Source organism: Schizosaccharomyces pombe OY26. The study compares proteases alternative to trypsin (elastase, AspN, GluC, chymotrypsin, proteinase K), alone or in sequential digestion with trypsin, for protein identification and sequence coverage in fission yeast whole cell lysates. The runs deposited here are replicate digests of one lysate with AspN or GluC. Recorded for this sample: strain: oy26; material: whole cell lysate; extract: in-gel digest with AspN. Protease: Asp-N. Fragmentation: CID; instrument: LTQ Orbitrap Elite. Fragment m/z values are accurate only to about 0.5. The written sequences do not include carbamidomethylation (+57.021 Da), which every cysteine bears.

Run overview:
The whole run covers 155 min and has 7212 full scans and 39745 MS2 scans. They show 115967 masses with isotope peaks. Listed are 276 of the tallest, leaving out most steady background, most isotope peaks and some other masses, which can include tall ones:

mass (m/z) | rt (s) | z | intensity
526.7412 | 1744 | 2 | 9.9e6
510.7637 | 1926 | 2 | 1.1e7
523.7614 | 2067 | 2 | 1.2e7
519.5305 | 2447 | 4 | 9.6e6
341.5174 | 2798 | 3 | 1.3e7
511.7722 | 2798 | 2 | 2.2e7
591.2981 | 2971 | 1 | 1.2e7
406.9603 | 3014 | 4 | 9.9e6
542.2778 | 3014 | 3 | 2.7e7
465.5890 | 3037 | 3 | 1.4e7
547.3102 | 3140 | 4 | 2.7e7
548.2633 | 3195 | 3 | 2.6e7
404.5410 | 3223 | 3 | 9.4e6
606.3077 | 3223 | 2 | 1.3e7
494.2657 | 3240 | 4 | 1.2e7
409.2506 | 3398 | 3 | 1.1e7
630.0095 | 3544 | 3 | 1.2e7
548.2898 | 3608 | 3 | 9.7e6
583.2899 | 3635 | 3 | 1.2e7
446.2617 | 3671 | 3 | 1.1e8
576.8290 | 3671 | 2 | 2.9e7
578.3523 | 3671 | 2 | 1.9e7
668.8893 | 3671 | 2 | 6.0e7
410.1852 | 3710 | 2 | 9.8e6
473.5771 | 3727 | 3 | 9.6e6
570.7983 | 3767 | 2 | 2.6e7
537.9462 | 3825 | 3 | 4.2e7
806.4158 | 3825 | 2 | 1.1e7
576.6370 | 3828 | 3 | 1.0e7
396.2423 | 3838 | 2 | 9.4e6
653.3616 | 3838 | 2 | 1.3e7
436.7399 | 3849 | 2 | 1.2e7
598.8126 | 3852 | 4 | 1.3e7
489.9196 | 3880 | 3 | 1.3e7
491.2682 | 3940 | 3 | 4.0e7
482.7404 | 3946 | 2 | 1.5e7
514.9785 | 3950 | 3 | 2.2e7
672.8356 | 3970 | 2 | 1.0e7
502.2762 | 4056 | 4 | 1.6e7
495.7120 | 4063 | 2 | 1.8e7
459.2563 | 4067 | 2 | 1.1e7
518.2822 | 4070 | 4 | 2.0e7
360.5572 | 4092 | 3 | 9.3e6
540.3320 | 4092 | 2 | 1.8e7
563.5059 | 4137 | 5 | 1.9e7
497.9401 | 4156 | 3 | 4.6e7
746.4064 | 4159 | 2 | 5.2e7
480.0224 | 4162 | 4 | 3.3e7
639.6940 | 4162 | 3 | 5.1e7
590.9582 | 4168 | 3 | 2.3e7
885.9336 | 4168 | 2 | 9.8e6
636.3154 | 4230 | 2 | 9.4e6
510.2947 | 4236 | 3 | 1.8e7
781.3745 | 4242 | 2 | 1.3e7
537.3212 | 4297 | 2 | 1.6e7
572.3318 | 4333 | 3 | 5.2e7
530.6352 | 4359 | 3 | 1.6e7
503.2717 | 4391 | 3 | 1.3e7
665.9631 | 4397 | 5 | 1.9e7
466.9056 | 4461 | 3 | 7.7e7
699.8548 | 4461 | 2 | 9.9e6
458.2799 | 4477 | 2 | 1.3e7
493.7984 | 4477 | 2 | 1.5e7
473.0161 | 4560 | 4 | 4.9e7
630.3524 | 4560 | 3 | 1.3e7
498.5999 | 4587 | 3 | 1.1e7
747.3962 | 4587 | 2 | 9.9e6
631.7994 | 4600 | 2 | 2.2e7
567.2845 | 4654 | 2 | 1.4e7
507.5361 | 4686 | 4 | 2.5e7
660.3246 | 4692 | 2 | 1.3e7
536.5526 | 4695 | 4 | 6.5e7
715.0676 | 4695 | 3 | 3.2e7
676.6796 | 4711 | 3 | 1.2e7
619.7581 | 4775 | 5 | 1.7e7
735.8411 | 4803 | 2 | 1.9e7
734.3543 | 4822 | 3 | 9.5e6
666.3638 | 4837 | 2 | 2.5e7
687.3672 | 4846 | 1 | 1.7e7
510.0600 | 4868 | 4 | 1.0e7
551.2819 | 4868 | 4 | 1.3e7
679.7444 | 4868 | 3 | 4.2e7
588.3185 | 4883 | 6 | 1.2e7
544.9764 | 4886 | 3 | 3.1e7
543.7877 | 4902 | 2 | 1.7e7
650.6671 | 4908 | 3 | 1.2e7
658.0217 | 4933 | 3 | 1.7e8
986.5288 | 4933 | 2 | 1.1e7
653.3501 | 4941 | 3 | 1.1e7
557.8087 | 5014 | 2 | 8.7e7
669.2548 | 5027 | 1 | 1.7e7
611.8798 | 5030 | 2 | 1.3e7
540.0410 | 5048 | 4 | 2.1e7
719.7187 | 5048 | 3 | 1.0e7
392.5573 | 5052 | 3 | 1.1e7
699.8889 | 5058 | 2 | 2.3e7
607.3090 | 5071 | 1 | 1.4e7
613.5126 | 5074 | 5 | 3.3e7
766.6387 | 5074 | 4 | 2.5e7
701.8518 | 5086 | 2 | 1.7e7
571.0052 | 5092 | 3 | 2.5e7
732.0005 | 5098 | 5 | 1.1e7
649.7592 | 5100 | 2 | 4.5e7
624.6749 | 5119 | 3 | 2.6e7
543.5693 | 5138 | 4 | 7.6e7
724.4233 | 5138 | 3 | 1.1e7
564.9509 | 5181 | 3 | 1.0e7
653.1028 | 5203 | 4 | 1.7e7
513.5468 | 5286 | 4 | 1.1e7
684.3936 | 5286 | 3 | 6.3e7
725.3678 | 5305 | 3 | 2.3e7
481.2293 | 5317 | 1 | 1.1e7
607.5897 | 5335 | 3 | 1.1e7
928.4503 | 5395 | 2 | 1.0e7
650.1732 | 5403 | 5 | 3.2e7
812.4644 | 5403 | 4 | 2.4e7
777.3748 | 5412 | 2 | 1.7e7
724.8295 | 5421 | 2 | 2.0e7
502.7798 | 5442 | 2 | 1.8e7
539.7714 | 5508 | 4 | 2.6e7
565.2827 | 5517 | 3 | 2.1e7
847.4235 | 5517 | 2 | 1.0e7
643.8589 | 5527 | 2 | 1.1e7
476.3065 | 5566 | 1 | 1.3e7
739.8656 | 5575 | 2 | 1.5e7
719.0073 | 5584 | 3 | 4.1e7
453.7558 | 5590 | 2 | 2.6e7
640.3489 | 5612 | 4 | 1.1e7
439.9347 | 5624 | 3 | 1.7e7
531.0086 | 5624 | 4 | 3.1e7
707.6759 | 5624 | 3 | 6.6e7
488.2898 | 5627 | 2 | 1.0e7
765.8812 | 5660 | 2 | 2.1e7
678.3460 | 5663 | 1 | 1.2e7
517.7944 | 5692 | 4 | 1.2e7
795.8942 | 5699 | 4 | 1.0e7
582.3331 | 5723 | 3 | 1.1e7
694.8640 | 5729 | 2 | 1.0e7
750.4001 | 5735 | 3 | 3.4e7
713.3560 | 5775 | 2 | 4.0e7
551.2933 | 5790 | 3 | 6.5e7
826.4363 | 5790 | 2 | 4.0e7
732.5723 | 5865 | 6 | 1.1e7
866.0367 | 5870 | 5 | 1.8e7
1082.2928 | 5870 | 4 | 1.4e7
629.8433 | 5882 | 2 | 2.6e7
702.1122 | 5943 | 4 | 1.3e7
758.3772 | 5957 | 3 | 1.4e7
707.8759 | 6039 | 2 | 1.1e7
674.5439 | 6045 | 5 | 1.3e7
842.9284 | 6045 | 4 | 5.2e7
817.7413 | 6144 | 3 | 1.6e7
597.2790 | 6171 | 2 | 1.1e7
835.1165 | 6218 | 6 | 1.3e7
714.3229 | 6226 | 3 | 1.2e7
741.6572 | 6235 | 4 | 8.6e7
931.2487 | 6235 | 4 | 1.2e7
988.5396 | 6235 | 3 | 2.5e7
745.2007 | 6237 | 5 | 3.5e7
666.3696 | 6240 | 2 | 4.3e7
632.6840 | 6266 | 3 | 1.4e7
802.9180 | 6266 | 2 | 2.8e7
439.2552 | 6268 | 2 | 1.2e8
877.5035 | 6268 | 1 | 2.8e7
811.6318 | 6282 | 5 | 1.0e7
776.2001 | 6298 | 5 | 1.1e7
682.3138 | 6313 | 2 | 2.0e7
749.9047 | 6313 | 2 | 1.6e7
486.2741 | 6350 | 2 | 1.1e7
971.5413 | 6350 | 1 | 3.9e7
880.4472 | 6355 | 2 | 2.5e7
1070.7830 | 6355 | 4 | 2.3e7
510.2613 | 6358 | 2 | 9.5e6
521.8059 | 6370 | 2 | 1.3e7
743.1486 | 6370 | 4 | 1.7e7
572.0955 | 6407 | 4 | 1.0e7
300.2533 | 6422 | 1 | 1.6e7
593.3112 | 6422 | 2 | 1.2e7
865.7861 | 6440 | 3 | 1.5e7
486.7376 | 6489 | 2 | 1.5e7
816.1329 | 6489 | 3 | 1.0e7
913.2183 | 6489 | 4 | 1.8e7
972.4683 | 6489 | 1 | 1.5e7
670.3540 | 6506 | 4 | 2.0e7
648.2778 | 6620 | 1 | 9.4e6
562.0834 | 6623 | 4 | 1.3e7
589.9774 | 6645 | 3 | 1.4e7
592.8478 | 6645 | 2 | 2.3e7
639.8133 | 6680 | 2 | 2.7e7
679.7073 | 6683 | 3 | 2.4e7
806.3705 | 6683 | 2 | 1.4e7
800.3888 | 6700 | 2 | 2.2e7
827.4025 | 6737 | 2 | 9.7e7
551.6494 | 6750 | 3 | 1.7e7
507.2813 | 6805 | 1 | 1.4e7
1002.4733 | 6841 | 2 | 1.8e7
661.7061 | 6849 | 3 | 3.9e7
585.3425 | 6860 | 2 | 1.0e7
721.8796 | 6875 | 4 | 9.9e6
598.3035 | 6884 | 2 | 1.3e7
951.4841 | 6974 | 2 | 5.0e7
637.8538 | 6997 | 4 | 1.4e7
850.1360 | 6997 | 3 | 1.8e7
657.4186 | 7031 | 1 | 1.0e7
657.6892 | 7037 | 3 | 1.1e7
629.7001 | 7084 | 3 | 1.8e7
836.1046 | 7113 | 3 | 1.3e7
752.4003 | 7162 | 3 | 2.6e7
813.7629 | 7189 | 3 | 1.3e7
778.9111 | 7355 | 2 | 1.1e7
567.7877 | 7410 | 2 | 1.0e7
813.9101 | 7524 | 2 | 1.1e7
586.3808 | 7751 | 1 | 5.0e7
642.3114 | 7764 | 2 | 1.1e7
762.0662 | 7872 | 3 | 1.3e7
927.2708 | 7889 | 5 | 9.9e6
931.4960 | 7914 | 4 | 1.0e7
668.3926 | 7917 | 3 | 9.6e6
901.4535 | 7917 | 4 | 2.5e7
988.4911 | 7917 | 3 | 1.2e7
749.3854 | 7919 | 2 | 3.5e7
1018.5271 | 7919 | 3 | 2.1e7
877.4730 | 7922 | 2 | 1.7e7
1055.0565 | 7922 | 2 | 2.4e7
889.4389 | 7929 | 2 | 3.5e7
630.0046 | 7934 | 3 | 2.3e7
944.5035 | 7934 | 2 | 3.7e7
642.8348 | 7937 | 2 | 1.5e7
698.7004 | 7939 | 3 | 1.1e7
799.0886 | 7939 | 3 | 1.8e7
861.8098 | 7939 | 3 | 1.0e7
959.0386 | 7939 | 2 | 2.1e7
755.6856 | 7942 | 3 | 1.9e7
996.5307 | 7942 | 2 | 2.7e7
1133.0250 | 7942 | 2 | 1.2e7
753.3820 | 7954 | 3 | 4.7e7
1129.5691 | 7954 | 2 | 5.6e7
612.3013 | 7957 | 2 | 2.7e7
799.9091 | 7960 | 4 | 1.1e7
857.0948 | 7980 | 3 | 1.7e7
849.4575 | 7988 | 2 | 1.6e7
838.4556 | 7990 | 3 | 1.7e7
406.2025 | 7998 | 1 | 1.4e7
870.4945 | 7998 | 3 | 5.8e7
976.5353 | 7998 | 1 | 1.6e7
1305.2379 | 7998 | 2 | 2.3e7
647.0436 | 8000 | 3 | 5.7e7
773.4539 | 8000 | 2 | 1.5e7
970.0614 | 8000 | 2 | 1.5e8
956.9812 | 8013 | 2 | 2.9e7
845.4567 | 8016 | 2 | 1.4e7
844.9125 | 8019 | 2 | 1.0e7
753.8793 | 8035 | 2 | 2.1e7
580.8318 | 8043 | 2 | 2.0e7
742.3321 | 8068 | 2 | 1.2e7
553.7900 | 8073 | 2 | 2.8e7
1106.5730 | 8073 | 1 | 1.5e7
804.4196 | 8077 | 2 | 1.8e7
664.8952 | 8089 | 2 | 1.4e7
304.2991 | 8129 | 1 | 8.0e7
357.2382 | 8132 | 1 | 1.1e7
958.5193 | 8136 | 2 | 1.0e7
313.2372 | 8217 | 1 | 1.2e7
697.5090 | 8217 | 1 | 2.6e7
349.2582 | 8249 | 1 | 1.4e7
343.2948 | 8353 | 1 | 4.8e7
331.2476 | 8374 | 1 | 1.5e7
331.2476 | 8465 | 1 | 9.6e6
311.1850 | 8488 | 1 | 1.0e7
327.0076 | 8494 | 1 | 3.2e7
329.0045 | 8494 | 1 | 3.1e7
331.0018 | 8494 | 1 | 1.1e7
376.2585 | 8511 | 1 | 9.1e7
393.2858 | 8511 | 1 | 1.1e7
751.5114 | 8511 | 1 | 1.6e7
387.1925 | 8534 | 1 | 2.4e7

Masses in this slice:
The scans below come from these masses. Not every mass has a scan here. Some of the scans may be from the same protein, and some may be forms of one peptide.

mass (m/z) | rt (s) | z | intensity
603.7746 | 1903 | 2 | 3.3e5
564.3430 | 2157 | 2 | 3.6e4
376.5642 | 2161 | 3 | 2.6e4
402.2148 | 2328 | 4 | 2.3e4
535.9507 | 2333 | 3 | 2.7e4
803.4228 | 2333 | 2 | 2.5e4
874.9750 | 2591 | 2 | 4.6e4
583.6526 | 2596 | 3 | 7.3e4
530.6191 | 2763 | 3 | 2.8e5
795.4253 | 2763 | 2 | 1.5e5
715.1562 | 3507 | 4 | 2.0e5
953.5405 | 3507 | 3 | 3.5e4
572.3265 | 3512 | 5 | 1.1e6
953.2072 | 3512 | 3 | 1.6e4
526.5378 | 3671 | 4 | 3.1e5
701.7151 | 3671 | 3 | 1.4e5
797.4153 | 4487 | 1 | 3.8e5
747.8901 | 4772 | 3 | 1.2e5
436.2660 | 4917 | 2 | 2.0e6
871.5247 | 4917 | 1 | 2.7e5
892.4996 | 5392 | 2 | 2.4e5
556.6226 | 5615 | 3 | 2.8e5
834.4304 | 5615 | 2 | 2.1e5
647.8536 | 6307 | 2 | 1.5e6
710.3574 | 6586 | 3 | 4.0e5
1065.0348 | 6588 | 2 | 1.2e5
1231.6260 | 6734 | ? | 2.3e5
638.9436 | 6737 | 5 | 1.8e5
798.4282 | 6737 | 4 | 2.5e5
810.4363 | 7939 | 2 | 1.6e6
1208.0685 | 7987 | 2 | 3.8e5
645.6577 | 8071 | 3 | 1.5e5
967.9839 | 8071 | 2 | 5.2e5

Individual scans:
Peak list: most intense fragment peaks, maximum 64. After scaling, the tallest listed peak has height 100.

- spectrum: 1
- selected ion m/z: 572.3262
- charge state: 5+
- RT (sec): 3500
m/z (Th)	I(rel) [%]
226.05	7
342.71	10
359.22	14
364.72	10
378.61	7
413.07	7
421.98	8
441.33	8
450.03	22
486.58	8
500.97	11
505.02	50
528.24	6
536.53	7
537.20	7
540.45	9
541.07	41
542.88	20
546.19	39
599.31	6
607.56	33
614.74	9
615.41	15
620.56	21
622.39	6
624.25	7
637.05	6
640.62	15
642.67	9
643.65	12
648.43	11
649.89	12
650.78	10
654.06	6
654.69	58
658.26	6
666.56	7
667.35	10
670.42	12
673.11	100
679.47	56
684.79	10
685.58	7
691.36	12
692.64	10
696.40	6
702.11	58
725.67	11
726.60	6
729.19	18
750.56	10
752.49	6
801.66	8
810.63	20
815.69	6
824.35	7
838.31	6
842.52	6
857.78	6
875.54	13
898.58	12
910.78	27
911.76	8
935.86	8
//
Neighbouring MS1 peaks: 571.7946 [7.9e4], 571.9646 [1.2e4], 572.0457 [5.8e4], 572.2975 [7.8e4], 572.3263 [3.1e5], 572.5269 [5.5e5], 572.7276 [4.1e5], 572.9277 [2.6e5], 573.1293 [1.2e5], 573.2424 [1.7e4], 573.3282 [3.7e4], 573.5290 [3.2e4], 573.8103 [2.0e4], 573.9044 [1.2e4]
First choice: DKKAKIASPVAEYVEKTTPGEKKVLQ
Probability: 99%
Source protein: Valine--tRNA ligase (vas2, O75005)
Fragment annotation: 359.22 y3 +VLQ; 615.41 y5 +KK; 898.58 y8 +PGE; 450.03 y8(2+); 679.47 y12(2+); 729.19 y13(2+) +V; 810.63 y14(2+) +Y; 541.07 y14(3+); 910.78 y16(2+) +AE; 607.56 y16(3+); 640.62 y17(3+) +V; 673.11 y18(3+) +P; 725.67 y20(3+) +AS; 342.71 b6(2+); 842.52 b8 +AS; 421.98 b8(2+); 815.69 b15(2+); 226.05 b2-18

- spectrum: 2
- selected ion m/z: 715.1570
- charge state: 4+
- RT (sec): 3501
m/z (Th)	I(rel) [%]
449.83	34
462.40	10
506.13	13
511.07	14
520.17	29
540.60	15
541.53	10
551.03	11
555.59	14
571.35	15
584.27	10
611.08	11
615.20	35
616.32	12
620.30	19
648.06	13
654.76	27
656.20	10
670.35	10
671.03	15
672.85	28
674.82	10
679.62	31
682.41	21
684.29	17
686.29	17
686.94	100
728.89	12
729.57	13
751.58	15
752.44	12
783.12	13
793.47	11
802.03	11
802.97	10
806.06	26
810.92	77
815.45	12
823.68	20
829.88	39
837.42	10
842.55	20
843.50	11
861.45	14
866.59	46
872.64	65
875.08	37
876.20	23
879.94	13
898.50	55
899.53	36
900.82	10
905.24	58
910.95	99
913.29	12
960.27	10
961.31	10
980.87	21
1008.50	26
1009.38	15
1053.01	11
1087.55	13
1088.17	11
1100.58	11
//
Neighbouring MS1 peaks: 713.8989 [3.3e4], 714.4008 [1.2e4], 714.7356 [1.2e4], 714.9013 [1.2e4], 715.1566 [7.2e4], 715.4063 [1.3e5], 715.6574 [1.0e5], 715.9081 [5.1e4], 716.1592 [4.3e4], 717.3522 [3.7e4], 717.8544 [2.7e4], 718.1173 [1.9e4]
Same neutral mass as scan 1, at another charge and at about the same time. Shared peaks include scan 1's b15(2+), y5, y8, y8(2+), y12(2+), y13(2+), y14(2+) and y16(2+).
First choice: DKKAKIASPVAEYVEKTTPGEKKVLQ
Probability: 99%
Source protein: Valine--tRNA ligase (vas2, O75005)
Fragment annotation: 615.20 y5; 898.50 y8 +PGE; 449.83 y8(2+); 1100.58 y10 +TT; 679.62 y12(2+) +EK; 728.89 y13(2+) +V; 810.92 y14(2+) +Y; 875.08 y15(2+) +E; 910.95 y16(2+) +A; 960.27 y17(2+) +V; 1008.50 y18(2+) +P; 1087.55 y20(2+) +AS; 829.88 y23(3+) +AKI; 571.35 b5; 684.29 b6 +I; 842.55 b8 +AS; 555.59 b11(2+) +PVA; 815.45 b15(2+); 616.32 y5 13C; 843.50 b8 13C; 899.53 y8 13C

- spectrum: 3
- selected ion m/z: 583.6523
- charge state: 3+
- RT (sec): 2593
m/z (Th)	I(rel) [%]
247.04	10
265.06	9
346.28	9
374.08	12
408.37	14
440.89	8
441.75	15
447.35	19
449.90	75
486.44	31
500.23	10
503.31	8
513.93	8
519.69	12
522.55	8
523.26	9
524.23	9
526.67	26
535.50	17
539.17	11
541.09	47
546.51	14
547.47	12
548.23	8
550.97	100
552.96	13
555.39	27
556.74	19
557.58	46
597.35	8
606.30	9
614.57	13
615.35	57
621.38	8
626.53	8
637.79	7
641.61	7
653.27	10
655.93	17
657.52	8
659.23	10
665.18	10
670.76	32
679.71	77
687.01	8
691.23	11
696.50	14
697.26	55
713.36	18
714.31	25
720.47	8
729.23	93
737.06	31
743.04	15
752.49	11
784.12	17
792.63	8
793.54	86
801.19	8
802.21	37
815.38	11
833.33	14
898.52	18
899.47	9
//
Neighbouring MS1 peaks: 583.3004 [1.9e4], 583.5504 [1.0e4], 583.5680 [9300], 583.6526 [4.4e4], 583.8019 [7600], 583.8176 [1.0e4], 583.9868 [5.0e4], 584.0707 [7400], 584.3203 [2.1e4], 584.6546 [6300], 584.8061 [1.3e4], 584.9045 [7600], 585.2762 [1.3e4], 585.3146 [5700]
Against scan 1, this peptide measures about 1108.66 Da lighter. The peaks in common include that scan's y5, y8, y8(2+), y12(2+) and y13(2+).
First choice: EYVEKTTPGEKKVLQ
Probability: 99%
Source protein: Valine--tRNA ligase (vas2, O75005)
Fragment annotation: 615.35 y5; 898.52 y8 +PGE; 449.90 y8(2+); 500.23 y9(2+) +T; 550.97 y10(2+) +T; 679.71 y12(2+) +EK; 729.23 y13(2+) +V; 486.44 y13(3+); 802.21 b14(2+); 597.35 y5-18; 440.89 y8-18(2+); 374.08 b3-18; 265.06 a2; 621.38 a5; 899.47 y8 13C

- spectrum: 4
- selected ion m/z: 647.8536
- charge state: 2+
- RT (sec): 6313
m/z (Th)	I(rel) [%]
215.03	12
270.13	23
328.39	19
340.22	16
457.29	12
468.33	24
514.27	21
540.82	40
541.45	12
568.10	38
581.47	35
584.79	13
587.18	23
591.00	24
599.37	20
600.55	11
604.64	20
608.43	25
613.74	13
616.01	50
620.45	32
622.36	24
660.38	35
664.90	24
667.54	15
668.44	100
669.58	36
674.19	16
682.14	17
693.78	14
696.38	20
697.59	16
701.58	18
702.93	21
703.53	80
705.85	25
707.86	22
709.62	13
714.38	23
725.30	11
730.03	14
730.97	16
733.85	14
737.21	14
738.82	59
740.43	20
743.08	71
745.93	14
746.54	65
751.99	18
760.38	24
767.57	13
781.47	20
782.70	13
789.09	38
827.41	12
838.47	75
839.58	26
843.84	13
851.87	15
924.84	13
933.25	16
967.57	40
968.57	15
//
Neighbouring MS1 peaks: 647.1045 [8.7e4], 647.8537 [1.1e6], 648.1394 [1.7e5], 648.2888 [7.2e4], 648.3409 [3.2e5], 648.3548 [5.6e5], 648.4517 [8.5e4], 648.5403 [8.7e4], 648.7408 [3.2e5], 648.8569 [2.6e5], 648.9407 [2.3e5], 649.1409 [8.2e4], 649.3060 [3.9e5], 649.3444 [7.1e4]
First choice: DVIEGISLQALH
Probability: 99%
Source protein: Valine--tRNA ligase (vas2, O75005)
Fragment annotation: 340.22 y3 +ALH; 468.33 y4 +Q; 581.47 y5 +L; 668.44 y6 +S; 781.47 y7 +I; 838.47 y8 +G; 967.57 y9 +E; 540.82 y10(2+) +I; 215.03 b2 +DV; 328.39 b3 +I; 457.29 b4 +E; 514.27 b5 +G; 714.38 b7 +IS; 827.41 b8 +L; 696.38 b7-18; 669.58 y6 13C; 839.58 y8 13C; 968.57 y9 13C

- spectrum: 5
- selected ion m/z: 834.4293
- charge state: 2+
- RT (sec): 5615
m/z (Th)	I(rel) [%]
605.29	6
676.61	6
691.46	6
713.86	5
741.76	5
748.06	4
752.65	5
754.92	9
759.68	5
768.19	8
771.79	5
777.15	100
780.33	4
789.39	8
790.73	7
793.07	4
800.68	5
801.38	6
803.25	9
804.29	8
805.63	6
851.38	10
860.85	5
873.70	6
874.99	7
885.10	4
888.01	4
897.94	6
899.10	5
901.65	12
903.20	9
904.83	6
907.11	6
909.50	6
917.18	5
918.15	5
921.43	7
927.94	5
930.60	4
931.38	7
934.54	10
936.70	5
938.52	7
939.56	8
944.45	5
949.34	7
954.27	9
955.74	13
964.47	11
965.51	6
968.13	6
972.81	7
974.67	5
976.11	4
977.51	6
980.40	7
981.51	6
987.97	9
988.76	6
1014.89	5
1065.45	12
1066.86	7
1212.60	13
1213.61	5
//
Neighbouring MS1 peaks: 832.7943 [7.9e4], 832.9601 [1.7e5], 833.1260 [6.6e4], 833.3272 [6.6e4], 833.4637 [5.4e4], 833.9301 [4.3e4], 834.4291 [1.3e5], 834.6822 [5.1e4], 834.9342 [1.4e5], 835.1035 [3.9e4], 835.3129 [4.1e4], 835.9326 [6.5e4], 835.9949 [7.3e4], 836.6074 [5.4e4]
First choice: DALRFTLCSLTTGGR
Probability: 99%
Source protein: Valine--tRNA ligase (vas2, O75005)
Fragment annotation: 691.46 y7; 851.38 y8 +C; 964.47 y9 +L; 1065.45 y10 +T; 1212.60 y11 +F; 777.15 y14(2+) +ALR; 977.51 b8; 789.39 a7; 965.51 y9 13C; 1213.61 y11 13C

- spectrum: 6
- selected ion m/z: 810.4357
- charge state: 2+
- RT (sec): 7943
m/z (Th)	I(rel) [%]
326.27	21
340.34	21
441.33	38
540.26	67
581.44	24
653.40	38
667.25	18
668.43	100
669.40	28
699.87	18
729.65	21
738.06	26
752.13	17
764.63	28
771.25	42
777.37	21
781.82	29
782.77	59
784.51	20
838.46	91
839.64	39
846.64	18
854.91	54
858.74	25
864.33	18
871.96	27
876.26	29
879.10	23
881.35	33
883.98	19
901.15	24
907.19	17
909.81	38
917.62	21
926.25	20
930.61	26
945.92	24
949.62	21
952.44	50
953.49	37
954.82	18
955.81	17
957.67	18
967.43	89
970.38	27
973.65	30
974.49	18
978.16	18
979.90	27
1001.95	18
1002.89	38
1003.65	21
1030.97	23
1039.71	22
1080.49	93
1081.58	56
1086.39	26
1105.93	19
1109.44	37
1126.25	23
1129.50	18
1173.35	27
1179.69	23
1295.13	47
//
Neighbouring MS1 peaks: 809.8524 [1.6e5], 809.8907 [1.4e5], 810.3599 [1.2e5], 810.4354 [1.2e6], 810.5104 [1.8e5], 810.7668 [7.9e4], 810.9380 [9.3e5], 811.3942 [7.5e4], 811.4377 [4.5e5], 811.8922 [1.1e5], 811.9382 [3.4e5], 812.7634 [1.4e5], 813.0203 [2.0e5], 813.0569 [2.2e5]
Relative to scan 4, the neutral mass is about 325.16 Da heavier. The peaks in common include that scan's y3, y5, y6, y8 and y9. Shifted by that mass: that scan's b2 to 540.26 (b5 here), b3 to 653.40 (b6 here), b7 to 1039.71 (b10 here).
First choice: DPIDVIEGISLQALH
Probability: 99%
Source protein: Valine--tRNA ligase (vas2, O75005)
Fragment annotation: 340.34 y3 +ALH; 581.44 y5 +LQ; 668.43 y6 +S; 838.46 y8 +GI; 967.43 y9 +E; 1080.49 y10 +I; 1179.69 y11 +V; 326.27 b3 +DPI; 441.33 b4 +D; 540.26 b5 +V; 653.40 b6 +I; 952.44 b9 +EGI; 1039.71 b10 +S; 949.62 y9-18; 669.40 y6 13C; 839.64 y8 13C; 953.49 b9 13C; 1081.58 y10 13C

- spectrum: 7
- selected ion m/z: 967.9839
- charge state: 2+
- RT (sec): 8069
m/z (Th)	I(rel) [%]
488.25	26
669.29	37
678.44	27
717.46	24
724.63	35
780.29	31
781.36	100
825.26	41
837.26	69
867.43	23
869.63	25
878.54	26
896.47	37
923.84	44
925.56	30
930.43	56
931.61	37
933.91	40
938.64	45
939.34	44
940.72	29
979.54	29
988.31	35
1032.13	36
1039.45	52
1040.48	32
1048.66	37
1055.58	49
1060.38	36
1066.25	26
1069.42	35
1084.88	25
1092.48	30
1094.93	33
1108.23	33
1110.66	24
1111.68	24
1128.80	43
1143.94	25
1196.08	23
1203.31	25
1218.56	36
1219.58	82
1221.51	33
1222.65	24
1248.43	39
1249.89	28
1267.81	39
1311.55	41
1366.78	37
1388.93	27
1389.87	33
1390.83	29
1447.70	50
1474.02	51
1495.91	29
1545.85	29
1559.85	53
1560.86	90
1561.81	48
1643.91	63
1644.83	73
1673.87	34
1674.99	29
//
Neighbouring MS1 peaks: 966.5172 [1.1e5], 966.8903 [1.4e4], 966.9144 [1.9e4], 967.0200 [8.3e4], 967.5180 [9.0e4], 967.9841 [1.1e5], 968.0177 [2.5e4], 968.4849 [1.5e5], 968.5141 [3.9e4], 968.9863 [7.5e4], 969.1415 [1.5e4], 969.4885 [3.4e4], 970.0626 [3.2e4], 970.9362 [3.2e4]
First choice: DEPVEVGVLTSIAYAVEGS
Probability: 90%
Source protein: Valine--tRNA ligase (vas2, O75005)
Fragment annotation: 896.47 y9; 1110.66 y11 +LT; 669.29 b6; 825.26 b8 +GV; 938.64 b9 +L; 1039.45 b10 +T; 1643.91 b16; 678.44 y7-18; 878.54 y9-18; 979.54 y10-18; 1040.48 b10 13C; 1644.83 b16 13C

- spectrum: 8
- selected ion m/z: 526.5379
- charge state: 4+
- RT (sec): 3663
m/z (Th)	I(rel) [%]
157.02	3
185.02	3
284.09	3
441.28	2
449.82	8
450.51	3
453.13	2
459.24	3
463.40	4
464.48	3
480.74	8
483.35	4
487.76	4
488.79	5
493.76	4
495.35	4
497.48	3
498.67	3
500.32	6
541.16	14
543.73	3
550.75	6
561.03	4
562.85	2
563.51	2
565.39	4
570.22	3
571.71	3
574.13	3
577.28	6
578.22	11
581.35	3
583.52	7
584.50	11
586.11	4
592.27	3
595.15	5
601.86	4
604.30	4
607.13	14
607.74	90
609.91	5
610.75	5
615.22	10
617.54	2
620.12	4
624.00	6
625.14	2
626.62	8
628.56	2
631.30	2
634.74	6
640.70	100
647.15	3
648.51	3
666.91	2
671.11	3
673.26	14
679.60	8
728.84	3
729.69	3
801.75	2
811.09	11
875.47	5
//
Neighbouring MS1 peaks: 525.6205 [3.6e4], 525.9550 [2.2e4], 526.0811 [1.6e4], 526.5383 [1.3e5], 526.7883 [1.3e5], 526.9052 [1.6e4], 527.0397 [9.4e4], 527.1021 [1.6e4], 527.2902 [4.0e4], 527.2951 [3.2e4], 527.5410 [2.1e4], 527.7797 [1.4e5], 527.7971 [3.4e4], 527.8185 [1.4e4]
Compared with scan 1, the neutral mass is about 754.47 Da lighter. Shared peaks include that scan's y8(2+), y16(3+) and y17(3+).
First choice: SPVAEYVEKTTPGEKKVLQ
Probability: 99%
Source protein: Valine--tRNA ligase (vas2, O75005)
Fragment annotation: 449.82 y8(2+); 607.74 y16(3+); 640.70 y17(3+) +V; 185.02 b2 +SP; 284.09 b3 +V; 875.47 b8; 615.22 y11(2+) or y5

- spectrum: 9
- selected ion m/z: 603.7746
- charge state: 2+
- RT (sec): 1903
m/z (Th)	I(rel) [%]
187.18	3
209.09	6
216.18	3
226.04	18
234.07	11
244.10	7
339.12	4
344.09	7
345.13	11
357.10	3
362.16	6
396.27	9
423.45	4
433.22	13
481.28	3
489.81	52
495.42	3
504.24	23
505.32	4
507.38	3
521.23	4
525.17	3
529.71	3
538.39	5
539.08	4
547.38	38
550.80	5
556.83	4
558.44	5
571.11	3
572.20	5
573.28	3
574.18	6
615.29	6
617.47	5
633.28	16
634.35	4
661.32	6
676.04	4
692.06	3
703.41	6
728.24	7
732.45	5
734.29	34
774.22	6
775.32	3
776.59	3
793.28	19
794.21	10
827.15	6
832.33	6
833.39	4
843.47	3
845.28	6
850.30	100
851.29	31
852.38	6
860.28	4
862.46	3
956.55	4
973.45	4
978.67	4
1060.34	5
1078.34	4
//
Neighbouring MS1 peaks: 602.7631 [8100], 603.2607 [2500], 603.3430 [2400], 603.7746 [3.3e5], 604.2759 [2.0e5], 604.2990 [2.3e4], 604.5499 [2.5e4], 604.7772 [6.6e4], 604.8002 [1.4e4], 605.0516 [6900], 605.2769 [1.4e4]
First choice: (+42.01)-ADKGCEAAQSK
Probability: 99%
Source protein: Valine--tRNA ligase (vas2, O75005)
Fragment annotation: 234.07 y2 +SK; 362.16 y3 +Q; 433.22 y4 +A; 504.24 y5 +A; 633.28 y6 +E; 793.28 y7 +C; 850.30 y8 +G; 489.81 y9(2+) +K; 547.38 y10(2+) +D; 357.10 b3 +(+42.01)-ADK; 574.18 b5 +GC; 774.22 b7 +EA; 845.28 b8 +A; 973.45 b9 +Q; 1060.34 b10 +S; 344.09 y3-18; 345.13 y3-17; 615.29 y6-18; 832.33 y8-18; 339.12 b3-18; 396.27 b4-18; 505.32 y5 13C; 634.35 y6 13C; 794.21 y7 13C; 851.29 y8 13C

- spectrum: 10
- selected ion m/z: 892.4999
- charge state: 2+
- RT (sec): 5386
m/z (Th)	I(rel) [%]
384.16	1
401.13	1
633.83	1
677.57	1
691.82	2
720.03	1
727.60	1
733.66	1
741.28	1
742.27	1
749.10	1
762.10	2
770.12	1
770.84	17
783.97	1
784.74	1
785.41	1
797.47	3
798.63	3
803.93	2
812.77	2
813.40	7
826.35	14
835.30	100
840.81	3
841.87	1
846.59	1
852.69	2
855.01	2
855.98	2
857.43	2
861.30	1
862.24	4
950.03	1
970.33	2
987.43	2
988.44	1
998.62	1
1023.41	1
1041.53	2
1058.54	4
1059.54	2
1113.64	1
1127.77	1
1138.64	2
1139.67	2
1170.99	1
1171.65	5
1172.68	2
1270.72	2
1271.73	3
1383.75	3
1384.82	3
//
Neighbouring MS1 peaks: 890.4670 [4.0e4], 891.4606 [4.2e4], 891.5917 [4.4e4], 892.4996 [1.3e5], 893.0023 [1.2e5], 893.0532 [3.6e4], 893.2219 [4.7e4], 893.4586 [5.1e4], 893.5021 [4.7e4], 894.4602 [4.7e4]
First choice: DERIVIATTRPETLLG
Probability: 99%
Source protein: Valine--tRNA ligase (vas2, O75005)
Fragment annotation: 1058.54 y10; 1171.65 y11 +I; 1270.72 y12 +V; 1383.75 y13 +I; 770.84 y14(2+) +R; 835.30 y15(2+) +E; 797.47 b7; 798.63 b14(2+); 826.35 y15-18(2+) or y15-17(2+); 1059.54 y10 13C; 1172.68 y11 13C; 1384.82 y13 13C

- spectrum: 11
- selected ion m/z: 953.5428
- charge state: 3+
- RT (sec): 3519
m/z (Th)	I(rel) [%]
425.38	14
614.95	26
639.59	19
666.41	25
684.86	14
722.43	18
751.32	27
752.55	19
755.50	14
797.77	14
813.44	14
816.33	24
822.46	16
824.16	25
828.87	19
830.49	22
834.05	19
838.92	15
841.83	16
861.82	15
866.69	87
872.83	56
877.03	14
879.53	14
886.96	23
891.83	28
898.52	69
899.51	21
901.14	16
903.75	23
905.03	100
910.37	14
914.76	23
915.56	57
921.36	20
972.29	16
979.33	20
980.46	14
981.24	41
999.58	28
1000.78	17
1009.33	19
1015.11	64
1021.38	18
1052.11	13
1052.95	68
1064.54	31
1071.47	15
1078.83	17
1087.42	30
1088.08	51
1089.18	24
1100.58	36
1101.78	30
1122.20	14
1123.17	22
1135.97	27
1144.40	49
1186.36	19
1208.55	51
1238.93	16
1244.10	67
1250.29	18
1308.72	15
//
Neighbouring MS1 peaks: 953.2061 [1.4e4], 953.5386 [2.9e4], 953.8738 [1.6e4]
First choice: DKKAKIASPVAEYVEKTTPGEKKVLQ isolated at M+1
Probability: 99%
Source protein: Valine--tRNA ligase (vas2, O75005)
Fragment annotation: 898.52 y8; 999.58 y9 +T; 1100.58 y10 +T; 910.37 y16(2+); 1052.11 y19(2+) +SPV; 1088.08 y20(2+) +A; 1144.40 y21(2+) +I; 1208.55 y22(2+) +K; 1244.10 y23(2+) +A; 755.50 b7; 751.32 b14(2+); 879.53 b16(2+) +EK; 1122.20 b21(2+); 1186.36 b22(2+) +K; 1250.29 b23(2+) +K; 834.05 b23(3+); 666.41 b6-18; 899.51 y8 13C

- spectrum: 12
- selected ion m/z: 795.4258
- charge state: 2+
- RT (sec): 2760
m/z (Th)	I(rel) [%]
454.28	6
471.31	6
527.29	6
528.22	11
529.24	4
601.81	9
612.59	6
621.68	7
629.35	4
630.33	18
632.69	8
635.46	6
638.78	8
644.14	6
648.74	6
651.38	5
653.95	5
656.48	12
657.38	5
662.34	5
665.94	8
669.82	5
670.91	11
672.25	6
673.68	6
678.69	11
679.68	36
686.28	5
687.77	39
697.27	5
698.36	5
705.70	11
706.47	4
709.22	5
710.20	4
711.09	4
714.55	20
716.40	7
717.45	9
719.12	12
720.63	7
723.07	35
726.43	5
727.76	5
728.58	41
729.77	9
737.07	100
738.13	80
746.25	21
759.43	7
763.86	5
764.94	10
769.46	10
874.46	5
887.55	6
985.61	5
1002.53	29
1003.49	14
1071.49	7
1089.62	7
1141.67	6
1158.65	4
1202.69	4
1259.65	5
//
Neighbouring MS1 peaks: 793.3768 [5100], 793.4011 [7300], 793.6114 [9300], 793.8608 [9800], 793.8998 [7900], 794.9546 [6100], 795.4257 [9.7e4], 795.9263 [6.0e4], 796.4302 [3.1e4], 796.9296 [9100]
First choice: DAQGRKMSKSLGNVV
Probability: 99%
Source protein: Valine--tRNA ligase (vas2, O75005)
Fragment annotation: 716.40 y7; 528.22 b5; 656.48 b6 +K; 874.46 b8 +MS; 1002.53 b9 +K; 1089.62 b10 +S; 1202.69 b11 +L; 601.81 b11(2+); 1259.65 b12 +G; 630.33 b12(2+); 687.77 b13(2+) +N; 737.07 b14(2+) +V; 769.46 b7-18; 985.61 b9-17; 1071.49 b10-18; 759.43 a7; 529.24 b5 13C; 657.38 b6 13C; 1003.49 b9 13C

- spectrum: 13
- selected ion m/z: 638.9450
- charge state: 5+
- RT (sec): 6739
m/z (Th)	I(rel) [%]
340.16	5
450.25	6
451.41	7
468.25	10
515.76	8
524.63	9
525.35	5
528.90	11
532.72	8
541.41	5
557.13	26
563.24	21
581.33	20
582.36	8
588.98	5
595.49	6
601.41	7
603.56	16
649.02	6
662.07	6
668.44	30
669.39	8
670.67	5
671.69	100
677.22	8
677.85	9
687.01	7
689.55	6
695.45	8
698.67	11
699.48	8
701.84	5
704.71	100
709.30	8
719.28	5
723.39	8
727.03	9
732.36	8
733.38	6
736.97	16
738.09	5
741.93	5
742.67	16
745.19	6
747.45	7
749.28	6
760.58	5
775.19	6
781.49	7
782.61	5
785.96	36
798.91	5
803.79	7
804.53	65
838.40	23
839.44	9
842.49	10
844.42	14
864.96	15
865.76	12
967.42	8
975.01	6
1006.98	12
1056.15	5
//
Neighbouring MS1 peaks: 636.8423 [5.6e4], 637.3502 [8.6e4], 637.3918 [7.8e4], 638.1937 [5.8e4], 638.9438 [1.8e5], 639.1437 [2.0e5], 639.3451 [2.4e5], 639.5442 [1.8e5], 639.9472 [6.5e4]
Relative to scan 6, the neutral mass is about 1570.83 Da heavier. Recurring here: scan 6's y3, y5, y6, y8 and y9.
First choice: DAQGRKMSKSLGNVVDPIDVIEGISLQALH
Probability: 99%
Source protein: Valine--tRNA ligase (vas2, O75005)
Fragment annotation: 340.16 y3 +ALH; 468.25 y4 +Q; 581.33 y5 +L; 668.44 y6 +S; 781.49 y7 +I; 838.40 y8 +G; 967.42 y9 +E; 736.97 b14(2+); 785.96 b15(2+) +V; 844.42 b16(2+) +D; 671.69 b19(3+) +PID; 1056.15 b20(2+) +V; 804.53 b23(3+) +IEG; 450.25 y4-18; 563.24 y5-18 or b16(3+); 704.71 b20(3+) or y13(2+); 582.36 y5 13C; 669.39 y6 13C; 782.61 y7 13C; 839.44 y8 13C

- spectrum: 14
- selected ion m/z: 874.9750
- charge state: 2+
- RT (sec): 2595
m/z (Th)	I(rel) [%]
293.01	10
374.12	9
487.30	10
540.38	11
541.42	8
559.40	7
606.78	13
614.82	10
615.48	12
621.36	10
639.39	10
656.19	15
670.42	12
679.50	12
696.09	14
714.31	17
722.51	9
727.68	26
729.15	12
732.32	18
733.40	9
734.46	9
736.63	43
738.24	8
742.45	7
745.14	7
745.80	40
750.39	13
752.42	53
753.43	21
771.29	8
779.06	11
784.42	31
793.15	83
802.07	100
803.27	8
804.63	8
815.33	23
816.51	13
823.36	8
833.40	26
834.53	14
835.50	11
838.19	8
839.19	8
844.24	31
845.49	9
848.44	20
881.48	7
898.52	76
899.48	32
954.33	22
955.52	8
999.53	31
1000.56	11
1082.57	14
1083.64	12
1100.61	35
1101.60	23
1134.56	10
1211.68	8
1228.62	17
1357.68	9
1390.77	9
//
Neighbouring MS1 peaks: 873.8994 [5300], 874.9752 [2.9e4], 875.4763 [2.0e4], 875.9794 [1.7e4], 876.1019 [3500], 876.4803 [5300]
The same neutral mass as scan 3, at another charge and at about the same time. The peaks in common include that scan's b14(2+), y5, y8, y12(2+) and y13(2+).
First choice: EYVEKTTPGEKKVLQ
Probability: 99%
Source protein: Valine--tRNA ligase (vas2, O75005)
Fragment annotation: 487.30 y4; 615.48 y5 +K; 898.52 y8 +PGE; 999.53 y9 +T; 1100.61 y10 +T; 1228.62 y11 +K; 614.82 y11(2+); 1357.68 y12 +E; 679.50 y12(2+); 729.15 y13(2+) +V; 293.01 b2 +EY; 750.39 b6; 1134.56 b10; 1390.77 b12 +KK; 745.80 b13(2+) +V; 802.07 b14(2+) +L; 881.48 y8-17; 1082.57 y10-18; 1211.68 y11-17; 374.12 b3-18; 732.32 b6-18; 833.40 b7-18; 621.36 a5; 823.36 a7; 834.53 b7-18 13C; 899.48 y8 13C; 1000.56 y9 13C; 1083.64 y10-18 13C; 1101.60 y10 13C

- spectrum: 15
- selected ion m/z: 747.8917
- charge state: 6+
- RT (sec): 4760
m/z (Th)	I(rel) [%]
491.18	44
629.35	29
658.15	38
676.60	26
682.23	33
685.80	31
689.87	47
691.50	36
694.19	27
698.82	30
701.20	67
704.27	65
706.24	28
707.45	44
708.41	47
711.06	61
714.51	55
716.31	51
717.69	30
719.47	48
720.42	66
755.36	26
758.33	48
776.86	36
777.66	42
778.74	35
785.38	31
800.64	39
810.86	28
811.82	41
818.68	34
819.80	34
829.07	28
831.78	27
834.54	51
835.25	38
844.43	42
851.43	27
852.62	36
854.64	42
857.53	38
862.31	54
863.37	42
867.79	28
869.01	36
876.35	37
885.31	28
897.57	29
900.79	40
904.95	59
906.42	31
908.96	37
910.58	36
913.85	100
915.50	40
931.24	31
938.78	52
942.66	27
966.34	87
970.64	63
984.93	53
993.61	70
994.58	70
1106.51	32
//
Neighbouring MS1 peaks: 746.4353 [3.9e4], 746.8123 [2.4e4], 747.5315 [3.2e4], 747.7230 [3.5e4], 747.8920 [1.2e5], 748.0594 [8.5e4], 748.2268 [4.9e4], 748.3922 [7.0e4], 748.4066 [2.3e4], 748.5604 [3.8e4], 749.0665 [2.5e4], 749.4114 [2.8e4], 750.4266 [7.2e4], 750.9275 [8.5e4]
First choice: DSREVEKAKKGQRLSYPKGIPQCGTDALRFTLCSLTTGGR isolated at M+1
Probability: 85%
Source protein: Valine--tRNA ligase (vas2, O75005)
Fragment annotation: 491.18 y5; 691.50 y7 +SL; 851.43 y8 +C; 885.31 y16(2+); 716.31 b6; 844.43 b7 +K; 915.50 b8 +A; 897.57 b8-18

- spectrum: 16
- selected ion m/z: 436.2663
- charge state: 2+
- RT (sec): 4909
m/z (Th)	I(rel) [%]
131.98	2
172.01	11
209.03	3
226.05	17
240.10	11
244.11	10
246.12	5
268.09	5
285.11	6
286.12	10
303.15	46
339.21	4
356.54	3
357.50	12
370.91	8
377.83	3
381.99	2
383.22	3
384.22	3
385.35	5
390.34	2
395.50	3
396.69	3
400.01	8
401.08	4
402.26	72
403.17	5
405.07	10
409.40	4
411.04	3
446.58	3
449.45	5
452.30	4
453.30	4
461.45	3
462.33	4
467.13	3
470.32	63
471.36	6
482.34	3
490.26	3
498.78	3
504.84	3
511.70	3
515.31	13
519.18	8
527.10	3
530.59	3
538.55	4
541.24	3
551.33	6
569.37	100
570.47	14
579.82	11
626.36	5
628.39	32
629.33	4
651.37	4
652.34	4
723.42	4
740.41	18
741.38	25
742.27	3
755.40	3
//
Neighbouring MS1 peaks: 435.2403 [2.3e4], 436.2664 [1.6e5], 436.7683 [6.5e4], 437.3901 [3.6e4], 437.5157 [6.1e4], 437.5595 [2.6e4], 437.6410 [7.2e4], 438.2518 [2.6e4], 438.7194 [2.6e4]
First choice: DKLLVGNL
Probability: 99%
Source protein: Valine--tRNA ligase (vas2, O75005)
Fragment annotation: 246.12 y2 +NL; 303.15 y3 +G; 402.26 y4 +V; 515.31 y5 +L; 628.39 y6 +L; 244.11 b2 +DK; 470.32 b4 +LL; 569.37 b5 +V; 626.36 b6 +G; 740.41 b7 +N; 370.91 b7(2+); 286.12 y3-17; 384.22 y4-18; 226.05 b2-18; 339.21 b3-18; 452.30 b4-18; 453.30 b4-17; 551.33 b5-18; 723.42 b7-17; 403.17 y4 13C; 471.36 b4 13C; 570.47 b5 13C; 629.33 y6 13C

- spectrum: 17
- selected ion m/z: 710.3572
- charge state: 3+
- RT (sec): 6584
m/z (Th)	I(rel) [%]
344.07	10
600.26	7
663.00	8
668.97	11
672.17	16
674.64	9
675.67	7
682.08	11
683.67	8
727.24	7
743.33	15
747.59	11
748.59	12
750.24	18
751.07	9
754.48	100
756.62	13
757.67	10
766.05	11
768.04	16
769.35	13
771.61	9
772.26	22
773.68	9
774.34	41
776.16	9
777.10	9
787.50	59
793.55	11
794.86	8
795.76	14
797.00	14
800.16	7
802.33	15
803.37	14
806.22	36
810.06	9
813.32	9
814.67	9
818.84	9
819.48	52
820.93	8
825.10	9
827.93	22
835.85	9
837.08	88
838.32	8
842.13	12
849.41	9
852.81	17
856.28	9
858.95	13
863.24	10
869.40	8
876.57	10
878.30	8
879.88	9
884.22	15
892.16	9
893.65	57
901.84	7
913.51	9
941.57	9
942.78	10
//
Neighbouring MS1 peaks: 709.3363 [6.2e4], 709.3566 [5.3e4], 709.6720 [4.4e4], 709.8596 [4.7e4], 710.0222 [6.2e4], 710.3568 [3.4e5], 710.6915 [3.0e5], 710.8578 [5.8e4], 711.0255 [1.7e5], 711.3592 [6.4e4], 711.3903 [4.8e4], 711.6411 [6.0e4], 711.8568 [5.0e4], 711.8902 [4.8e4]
First choice: DDIIVDMEFGTGAVKITPAH
Probability: 90%
Source protein: Valine--tRNA ligase (vas2, O75005)
Fragment annotation: 600.26 y12(2+); 787.50 y15(2+) +DME; 837.08 y16(2+) +V; 344.07 b3 +DDI; 802.33 b7; 819.48 y8-17; 893.65 y9 or y17(2+)

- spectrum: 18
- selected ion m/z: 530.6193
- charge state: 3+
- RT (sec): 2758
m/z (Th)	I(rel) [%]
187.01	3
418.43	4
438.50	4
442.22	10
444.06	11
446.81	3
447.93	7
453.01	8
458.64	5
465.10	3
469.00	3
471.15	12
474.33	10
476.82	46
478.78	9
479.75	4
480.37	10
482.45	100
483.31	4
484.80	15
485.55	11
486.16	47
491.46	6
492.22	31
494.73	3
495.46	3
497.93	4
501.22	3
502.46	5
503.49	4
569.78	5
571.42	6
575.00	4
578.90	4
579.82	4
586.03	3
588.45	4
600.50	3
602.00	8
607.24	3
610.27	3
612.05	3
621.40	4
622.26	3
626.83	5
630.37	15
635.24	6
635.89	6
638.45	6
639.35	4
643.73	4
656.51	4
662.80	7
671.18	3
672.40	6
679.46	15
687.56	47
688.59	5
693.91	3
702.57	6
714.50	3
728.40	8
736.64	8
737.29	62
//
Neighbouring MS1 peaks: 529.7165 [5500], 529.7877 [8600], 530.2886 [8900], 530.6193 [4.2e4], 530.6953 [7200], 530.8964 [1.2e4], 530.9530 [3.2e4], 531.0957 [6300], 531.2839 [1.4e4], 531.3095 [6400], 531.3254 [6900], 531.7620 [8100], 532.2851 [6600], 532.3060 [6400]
Same neutral mass as scan 12, at another charge and at about the same time. Recurring here: that scan's b12(2+), b13(2+) and b14(2+).
First choice: DAQGRKMSKSLGNVV
Probability: 99%
Source protein: Valine--tRNA ligase (vas2, O75005)
Fragment annotation: 501.22 y5; 588.45 y6 +S; 187.01 b2 +DA; 630.37 b12(2+); 687.56 b13(2+) +N; 737.29 b14(2+) +V

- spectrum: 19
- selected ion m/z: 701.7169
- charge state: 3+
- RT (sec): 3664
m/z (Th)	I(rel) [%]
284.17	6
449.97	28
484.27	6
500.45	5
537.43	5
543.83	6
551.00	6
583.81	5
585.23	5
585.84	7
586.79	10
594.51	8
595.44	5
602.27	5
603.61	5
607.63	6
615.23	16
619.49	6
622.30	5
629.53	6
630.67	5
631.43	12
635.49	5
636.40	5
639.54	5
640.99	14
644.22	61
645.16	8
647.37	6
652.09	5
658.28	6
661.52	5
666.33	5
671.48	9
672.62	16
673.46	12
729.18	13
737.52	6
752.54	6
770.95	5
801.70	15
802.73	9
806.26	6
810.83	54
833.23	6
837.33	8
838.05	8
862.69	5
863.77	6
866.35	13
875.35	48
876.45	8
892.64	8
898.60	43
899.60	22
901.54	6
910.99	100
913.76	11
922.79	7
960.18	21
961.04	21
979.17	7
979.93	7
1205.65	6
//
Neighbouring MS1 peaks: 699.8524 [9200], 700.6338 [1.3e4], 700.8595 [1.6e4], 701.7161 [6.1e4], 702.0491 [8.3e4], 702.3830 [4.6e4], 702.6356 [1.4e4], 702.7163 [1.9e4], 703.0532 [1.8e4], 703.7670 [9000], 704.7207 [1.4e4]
Relative to scan 14, the neutral mass is about 354.19 Da heavier. Shared peaks include scan 14's y8 and y13(2+). Shifted by that mass, divided by the ion's charge: scan 14's b2 to 647.37 (b6 here), b13(2+) to 922.79 (b17(2+) here), b14(2+) to 979.17 (b18(2+) here).
First choice: SPVAEYVEKTTPGEKKVLQ
Probability: 99%
Source protein: Valine--tRNA ligase (vas2, O75005)
Fragment annotation: 898.60 y8; 449.97 y8(2+); 500.45 y9(2+) +T; 551.00 y10(2+) +T; 729.18 y13(2+) +VEK; 810.83 y14(2+) +Y; 910.99 y16(2+) +AE; 960.18 y17(2+) +V; 284.17 b3 +SPV; 484.27 b5 +AE; 647.37 b6 +Y; 1205.65 b11; 603.61 b11(2+); 652.09 b12(2+) +P; 922.79 b17(2+); 979.17 b18(2+) +L; 671.48 b13-18(2+); 913.76 b17-18(2+); 615.23 y5 or y11(2+); 801.70 y7 or y14-18(2+); 875.35 b8 or y15(2+); 899.60 y8 13C

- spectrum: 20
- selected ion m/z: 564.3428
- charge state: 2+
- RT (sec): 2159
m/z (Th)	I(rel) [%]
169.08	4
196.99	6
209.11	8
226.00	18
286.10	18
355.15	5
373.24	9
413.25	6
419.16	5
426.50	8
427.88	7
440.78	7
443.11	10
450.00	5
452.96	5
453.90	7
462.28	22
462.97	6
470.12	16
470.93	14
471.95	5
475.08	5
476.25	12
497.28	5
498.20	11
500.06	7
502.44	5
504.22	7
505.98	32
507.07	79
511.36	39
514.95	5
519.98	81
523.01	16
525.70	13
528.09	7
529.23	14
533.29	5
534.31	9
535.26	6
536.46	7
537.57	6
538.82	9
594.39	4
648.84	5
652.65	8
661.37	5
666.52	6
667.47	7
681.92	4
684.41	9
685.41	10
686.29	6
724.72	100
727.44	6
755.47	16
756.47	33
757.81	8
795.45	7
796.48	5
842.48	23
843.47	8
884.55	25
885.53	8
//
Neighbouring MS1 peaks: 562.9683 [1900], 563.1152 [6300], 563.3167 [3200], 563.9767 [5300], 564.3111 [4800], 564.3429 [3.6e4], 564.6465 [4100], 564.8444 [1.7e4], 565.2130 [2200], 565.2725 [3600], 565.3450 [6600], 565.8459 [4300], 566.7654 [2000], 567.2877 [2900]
First choice: DKKAKIASPVA
Probability: 99%
Source protein: Valine--tRNA ligase (vas2, O75005)
Fragment annotation: 286.10 y3 +PVA; 373.24 y4 +S; 685.41 y7 +KIA; 756.47 y8 +A; 884.55 y9 +K; 507.07 y10(2+) +K; 684.41 b6; 755.47 b7 +A; 842.48 b8 +S; 519.98 b10(2+) +PV; 226.00 b2-18; 666.52 b6-18; 727.44 a7; 443.11 b4 or y9(2+); 843.47 b8 13C; 885.53 y9 13C

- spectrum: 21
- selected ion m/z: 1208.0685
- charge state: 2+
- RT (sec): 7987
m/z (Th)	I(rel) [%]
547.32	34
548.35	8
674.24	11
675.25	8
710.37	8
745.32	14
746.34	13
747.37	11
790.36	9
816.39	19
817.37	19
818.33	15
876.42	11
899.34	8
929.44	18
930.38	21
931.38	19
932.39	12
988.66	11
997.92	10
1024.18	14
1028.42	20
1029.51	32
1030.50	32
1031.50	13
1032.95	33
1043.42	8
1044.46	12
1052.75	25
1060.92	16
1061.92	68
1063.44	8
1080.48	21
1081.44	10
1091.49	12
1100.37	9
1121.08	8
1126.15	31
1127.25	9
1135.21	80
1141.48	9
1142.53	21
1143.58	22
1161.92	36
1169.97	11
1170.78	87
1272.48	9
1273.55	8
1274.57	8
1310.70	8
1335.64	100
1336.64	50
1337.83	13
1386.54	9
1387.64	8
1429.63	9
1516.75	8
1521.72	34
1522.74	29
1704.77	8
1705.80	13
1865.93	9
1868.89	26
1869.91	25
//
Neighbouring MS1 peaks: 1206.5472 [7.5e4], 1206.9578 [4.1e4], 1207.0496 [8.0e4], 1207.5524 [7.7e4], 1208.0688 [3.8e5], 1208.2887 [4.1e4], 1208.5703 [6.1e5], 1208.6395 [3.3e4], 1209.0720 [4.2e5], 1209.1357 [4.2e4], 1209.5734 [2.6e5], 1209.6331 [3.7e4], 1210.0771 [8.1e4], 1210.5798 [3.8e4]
First choice: DTWFSSGLWPFSTLGWPKDTS
Probability: 90%
Source protein: Valine--tRNA ligase (vas2, O75005)
Fragment annotation: 547.32 y5; 790.36 y7 +GW; 1091.49 y10 +STL; 1335.64 y12 +PF; 1521.72 y13 +W; 1865.93 y17; 1080.48 b9; 1868.89 b16; 876.42 b8-18; 1063.44 b9-17; 548.35 y5 13C; 1081.44 b9 13C; 1336.64 y12 13C; 1522.74 y13 13C; 1869.91 b16 13C

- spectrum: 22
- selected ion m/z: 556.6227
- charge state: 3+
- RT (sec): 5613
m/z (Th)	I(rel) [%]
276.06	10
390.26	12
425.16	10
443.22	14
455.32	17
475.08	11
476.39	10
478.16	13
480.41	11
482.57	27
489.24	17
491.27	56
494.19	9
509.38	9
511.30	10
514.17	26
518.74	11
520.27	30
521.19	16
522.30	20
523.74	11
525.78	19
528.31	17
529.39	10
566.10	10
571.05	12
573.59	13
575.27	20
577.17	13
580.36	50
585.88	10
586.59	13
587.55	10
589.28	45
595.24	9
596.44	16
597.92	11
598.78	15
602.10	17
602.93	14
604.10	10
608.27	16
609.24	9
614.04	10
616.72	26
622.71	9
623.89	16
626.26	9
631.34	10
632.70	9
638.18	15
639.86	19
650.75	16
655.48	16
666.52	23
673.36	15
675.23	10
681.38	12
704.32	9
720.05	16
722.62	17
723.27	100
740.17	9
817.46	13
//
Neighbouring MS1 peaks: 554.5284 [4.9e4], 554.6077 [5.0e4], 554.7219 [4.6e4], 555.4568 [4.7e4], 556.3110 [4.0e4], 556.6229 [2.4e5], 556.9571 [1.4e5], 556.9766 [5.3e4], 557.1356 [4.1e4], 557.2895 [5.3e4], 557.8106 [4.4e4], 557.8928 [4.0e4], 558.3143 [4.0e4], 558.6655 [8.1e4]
First choice: DALRFTLCSLTTGGR
Probability: 99%
Source protein: Valine--tRNA ligase (vas2, O75005)
Fragment annotation: 390.26 y4; 491.27 y5 +T; 704.32 b6; 817.46 b7 +L; 589.28 b10(2+) +CSL; 639.86 b11(2+) +T; 580.36 b10-18(2+)

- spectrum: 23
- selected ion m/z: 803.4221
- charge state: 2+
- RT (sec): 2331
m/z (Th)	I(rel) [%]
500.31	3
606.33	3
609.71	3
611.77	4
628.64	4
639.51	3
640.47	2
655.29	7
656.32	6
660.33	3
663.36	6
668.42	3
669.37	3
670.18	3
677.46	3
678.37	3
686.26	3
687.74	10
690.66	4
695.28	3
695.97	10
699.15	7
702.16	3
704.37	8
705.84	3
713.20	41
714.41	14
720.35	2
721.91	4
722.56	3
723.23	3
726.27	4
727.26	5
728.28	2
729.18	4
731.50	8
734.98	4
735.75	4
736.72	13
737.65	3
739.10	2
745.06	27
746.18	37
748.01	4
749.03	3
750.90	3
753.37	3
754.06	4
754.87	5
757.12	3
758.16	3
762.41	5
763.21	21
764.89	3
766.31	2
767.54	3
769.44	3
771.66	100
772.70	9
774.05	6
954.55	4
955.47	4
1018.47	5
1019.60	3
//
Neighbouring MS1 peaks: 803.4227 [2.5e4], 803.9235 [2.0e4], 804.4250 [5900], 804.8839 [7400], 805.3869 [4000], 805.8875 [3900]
First choice: DAQGRKM(+15.99)SKSLGNVV
Probability: 90%
Source protein: Valine--tRNA ligase (vas2, O75005)
Fragment annotation: 746.18 y14(2+); 1018.47 b9; 745.06 b14(2+); 500.31 a5; 1019.60 b9 13C

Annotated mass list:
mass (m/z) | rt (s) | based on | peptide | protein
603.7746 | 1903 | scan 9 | (+42.01)-ADKGCEAAQSK | vas2
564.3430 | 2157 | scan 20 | DKKAKIASPVA | vas2
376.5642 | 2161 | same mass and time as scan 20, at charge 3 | DKKAKIASPVA | vas2
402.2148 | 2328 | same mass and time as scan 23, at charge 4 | DAQGRKM(+15.99)SKSLGNVV | vas2
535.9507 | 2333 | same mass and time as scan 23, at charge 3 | DAQGRKM(+15.99)SKSLGNVV | vas2
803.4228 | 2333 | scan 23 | DAQGRKM(+15.99)SKSLGNVV | vas2
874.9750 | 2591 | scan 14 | EYVEKTTPGEKKVLQ | vas2
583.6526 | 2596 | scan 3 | EYVEKTTPGEKKVLQ | vas2
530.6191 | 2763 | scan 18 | DAQGRKMSKSLGNVV | vas2
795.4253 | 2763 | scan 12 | DAQGRKMSKSLGNVV | vas2
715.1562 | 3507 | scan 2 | DKKAKIASPVAEYVEKTTPGEKKVLQ | vas2
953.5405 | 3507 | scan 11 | DKKAKIASPVAEYVEKTTPGEKKVLQ isolated at M+1 | vas2
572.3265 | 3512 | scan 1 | DKKAKIASPVAEYVEKTTPGEKKVLQ | vas2
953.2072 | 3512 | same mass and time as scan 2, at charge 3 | DKKAKIASPVAEYVEKTTPGEKKVLQ | vas2
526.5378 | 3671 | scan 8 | SPVAEYVEKTTPGEKKVLQ | vas2
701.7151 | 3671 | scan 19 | SPVAEYVEKTTPGEKKVLQ | vas2
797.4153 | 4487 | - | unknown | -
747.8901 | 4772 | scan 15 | DSREVEKAKKGQRLSYPKGIPQCGTDALRFTLCSLTTGGR isolated at M+1 | vas2
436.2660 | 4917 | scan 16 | DKLLVGNL | vas2
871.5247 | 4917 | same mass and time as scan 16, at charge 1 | DKLLVGNL | vas2
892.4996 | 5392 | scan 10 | DERIVIATTRPETLLG | vas2
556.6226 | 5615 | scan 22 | DALRFTLCSLTTGGR | vas2
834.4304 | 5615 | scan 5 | DALRFTLCSLTTGGR | vas2
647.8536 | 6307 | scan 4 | DVIEGISLQALH | vas2
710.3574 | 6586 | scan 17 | DDIIVDMEFGTGAVKITPAH | vas2
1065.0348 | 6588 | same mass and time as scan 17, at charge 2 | DDIIVDMEFGTGAVKITPAH | vas2
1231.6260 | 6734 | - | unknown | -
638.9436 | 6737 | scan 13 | DAQGRKMSKSLGNVVDPIDVIEGISLQALH | vas2
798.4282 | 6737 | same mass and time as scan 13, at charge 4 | DAQGRKMSKSLGNVVDPIDVIEGISLQALH | vas2
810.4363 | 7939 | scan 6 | DPIDVIEGISLQALH | vas2
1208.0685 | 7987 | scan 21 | DTWFSSGLWPFSTLGWPKDTS | vas2
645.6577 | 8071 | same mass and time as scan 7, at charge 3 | DEPVEVGVLTSIAYAVEGS | vas2
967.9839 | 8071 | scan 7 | DEPVEVGVLTSIAYAVEGS | vas2

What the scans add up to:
- Scans 1, 2, 3, 4, 5, 6, 7, 8, 9, 10, 11, 12, 13, 14, 15, 16, 17, 18, 19, 20, 21, 22 and 23: 16 peptides of Valine--tRNA ligase (vas2, O75005). These scans cover residues 2-12, 62-87, 302-336, 371-390, 578-598 and 647-724 of its 980 residues.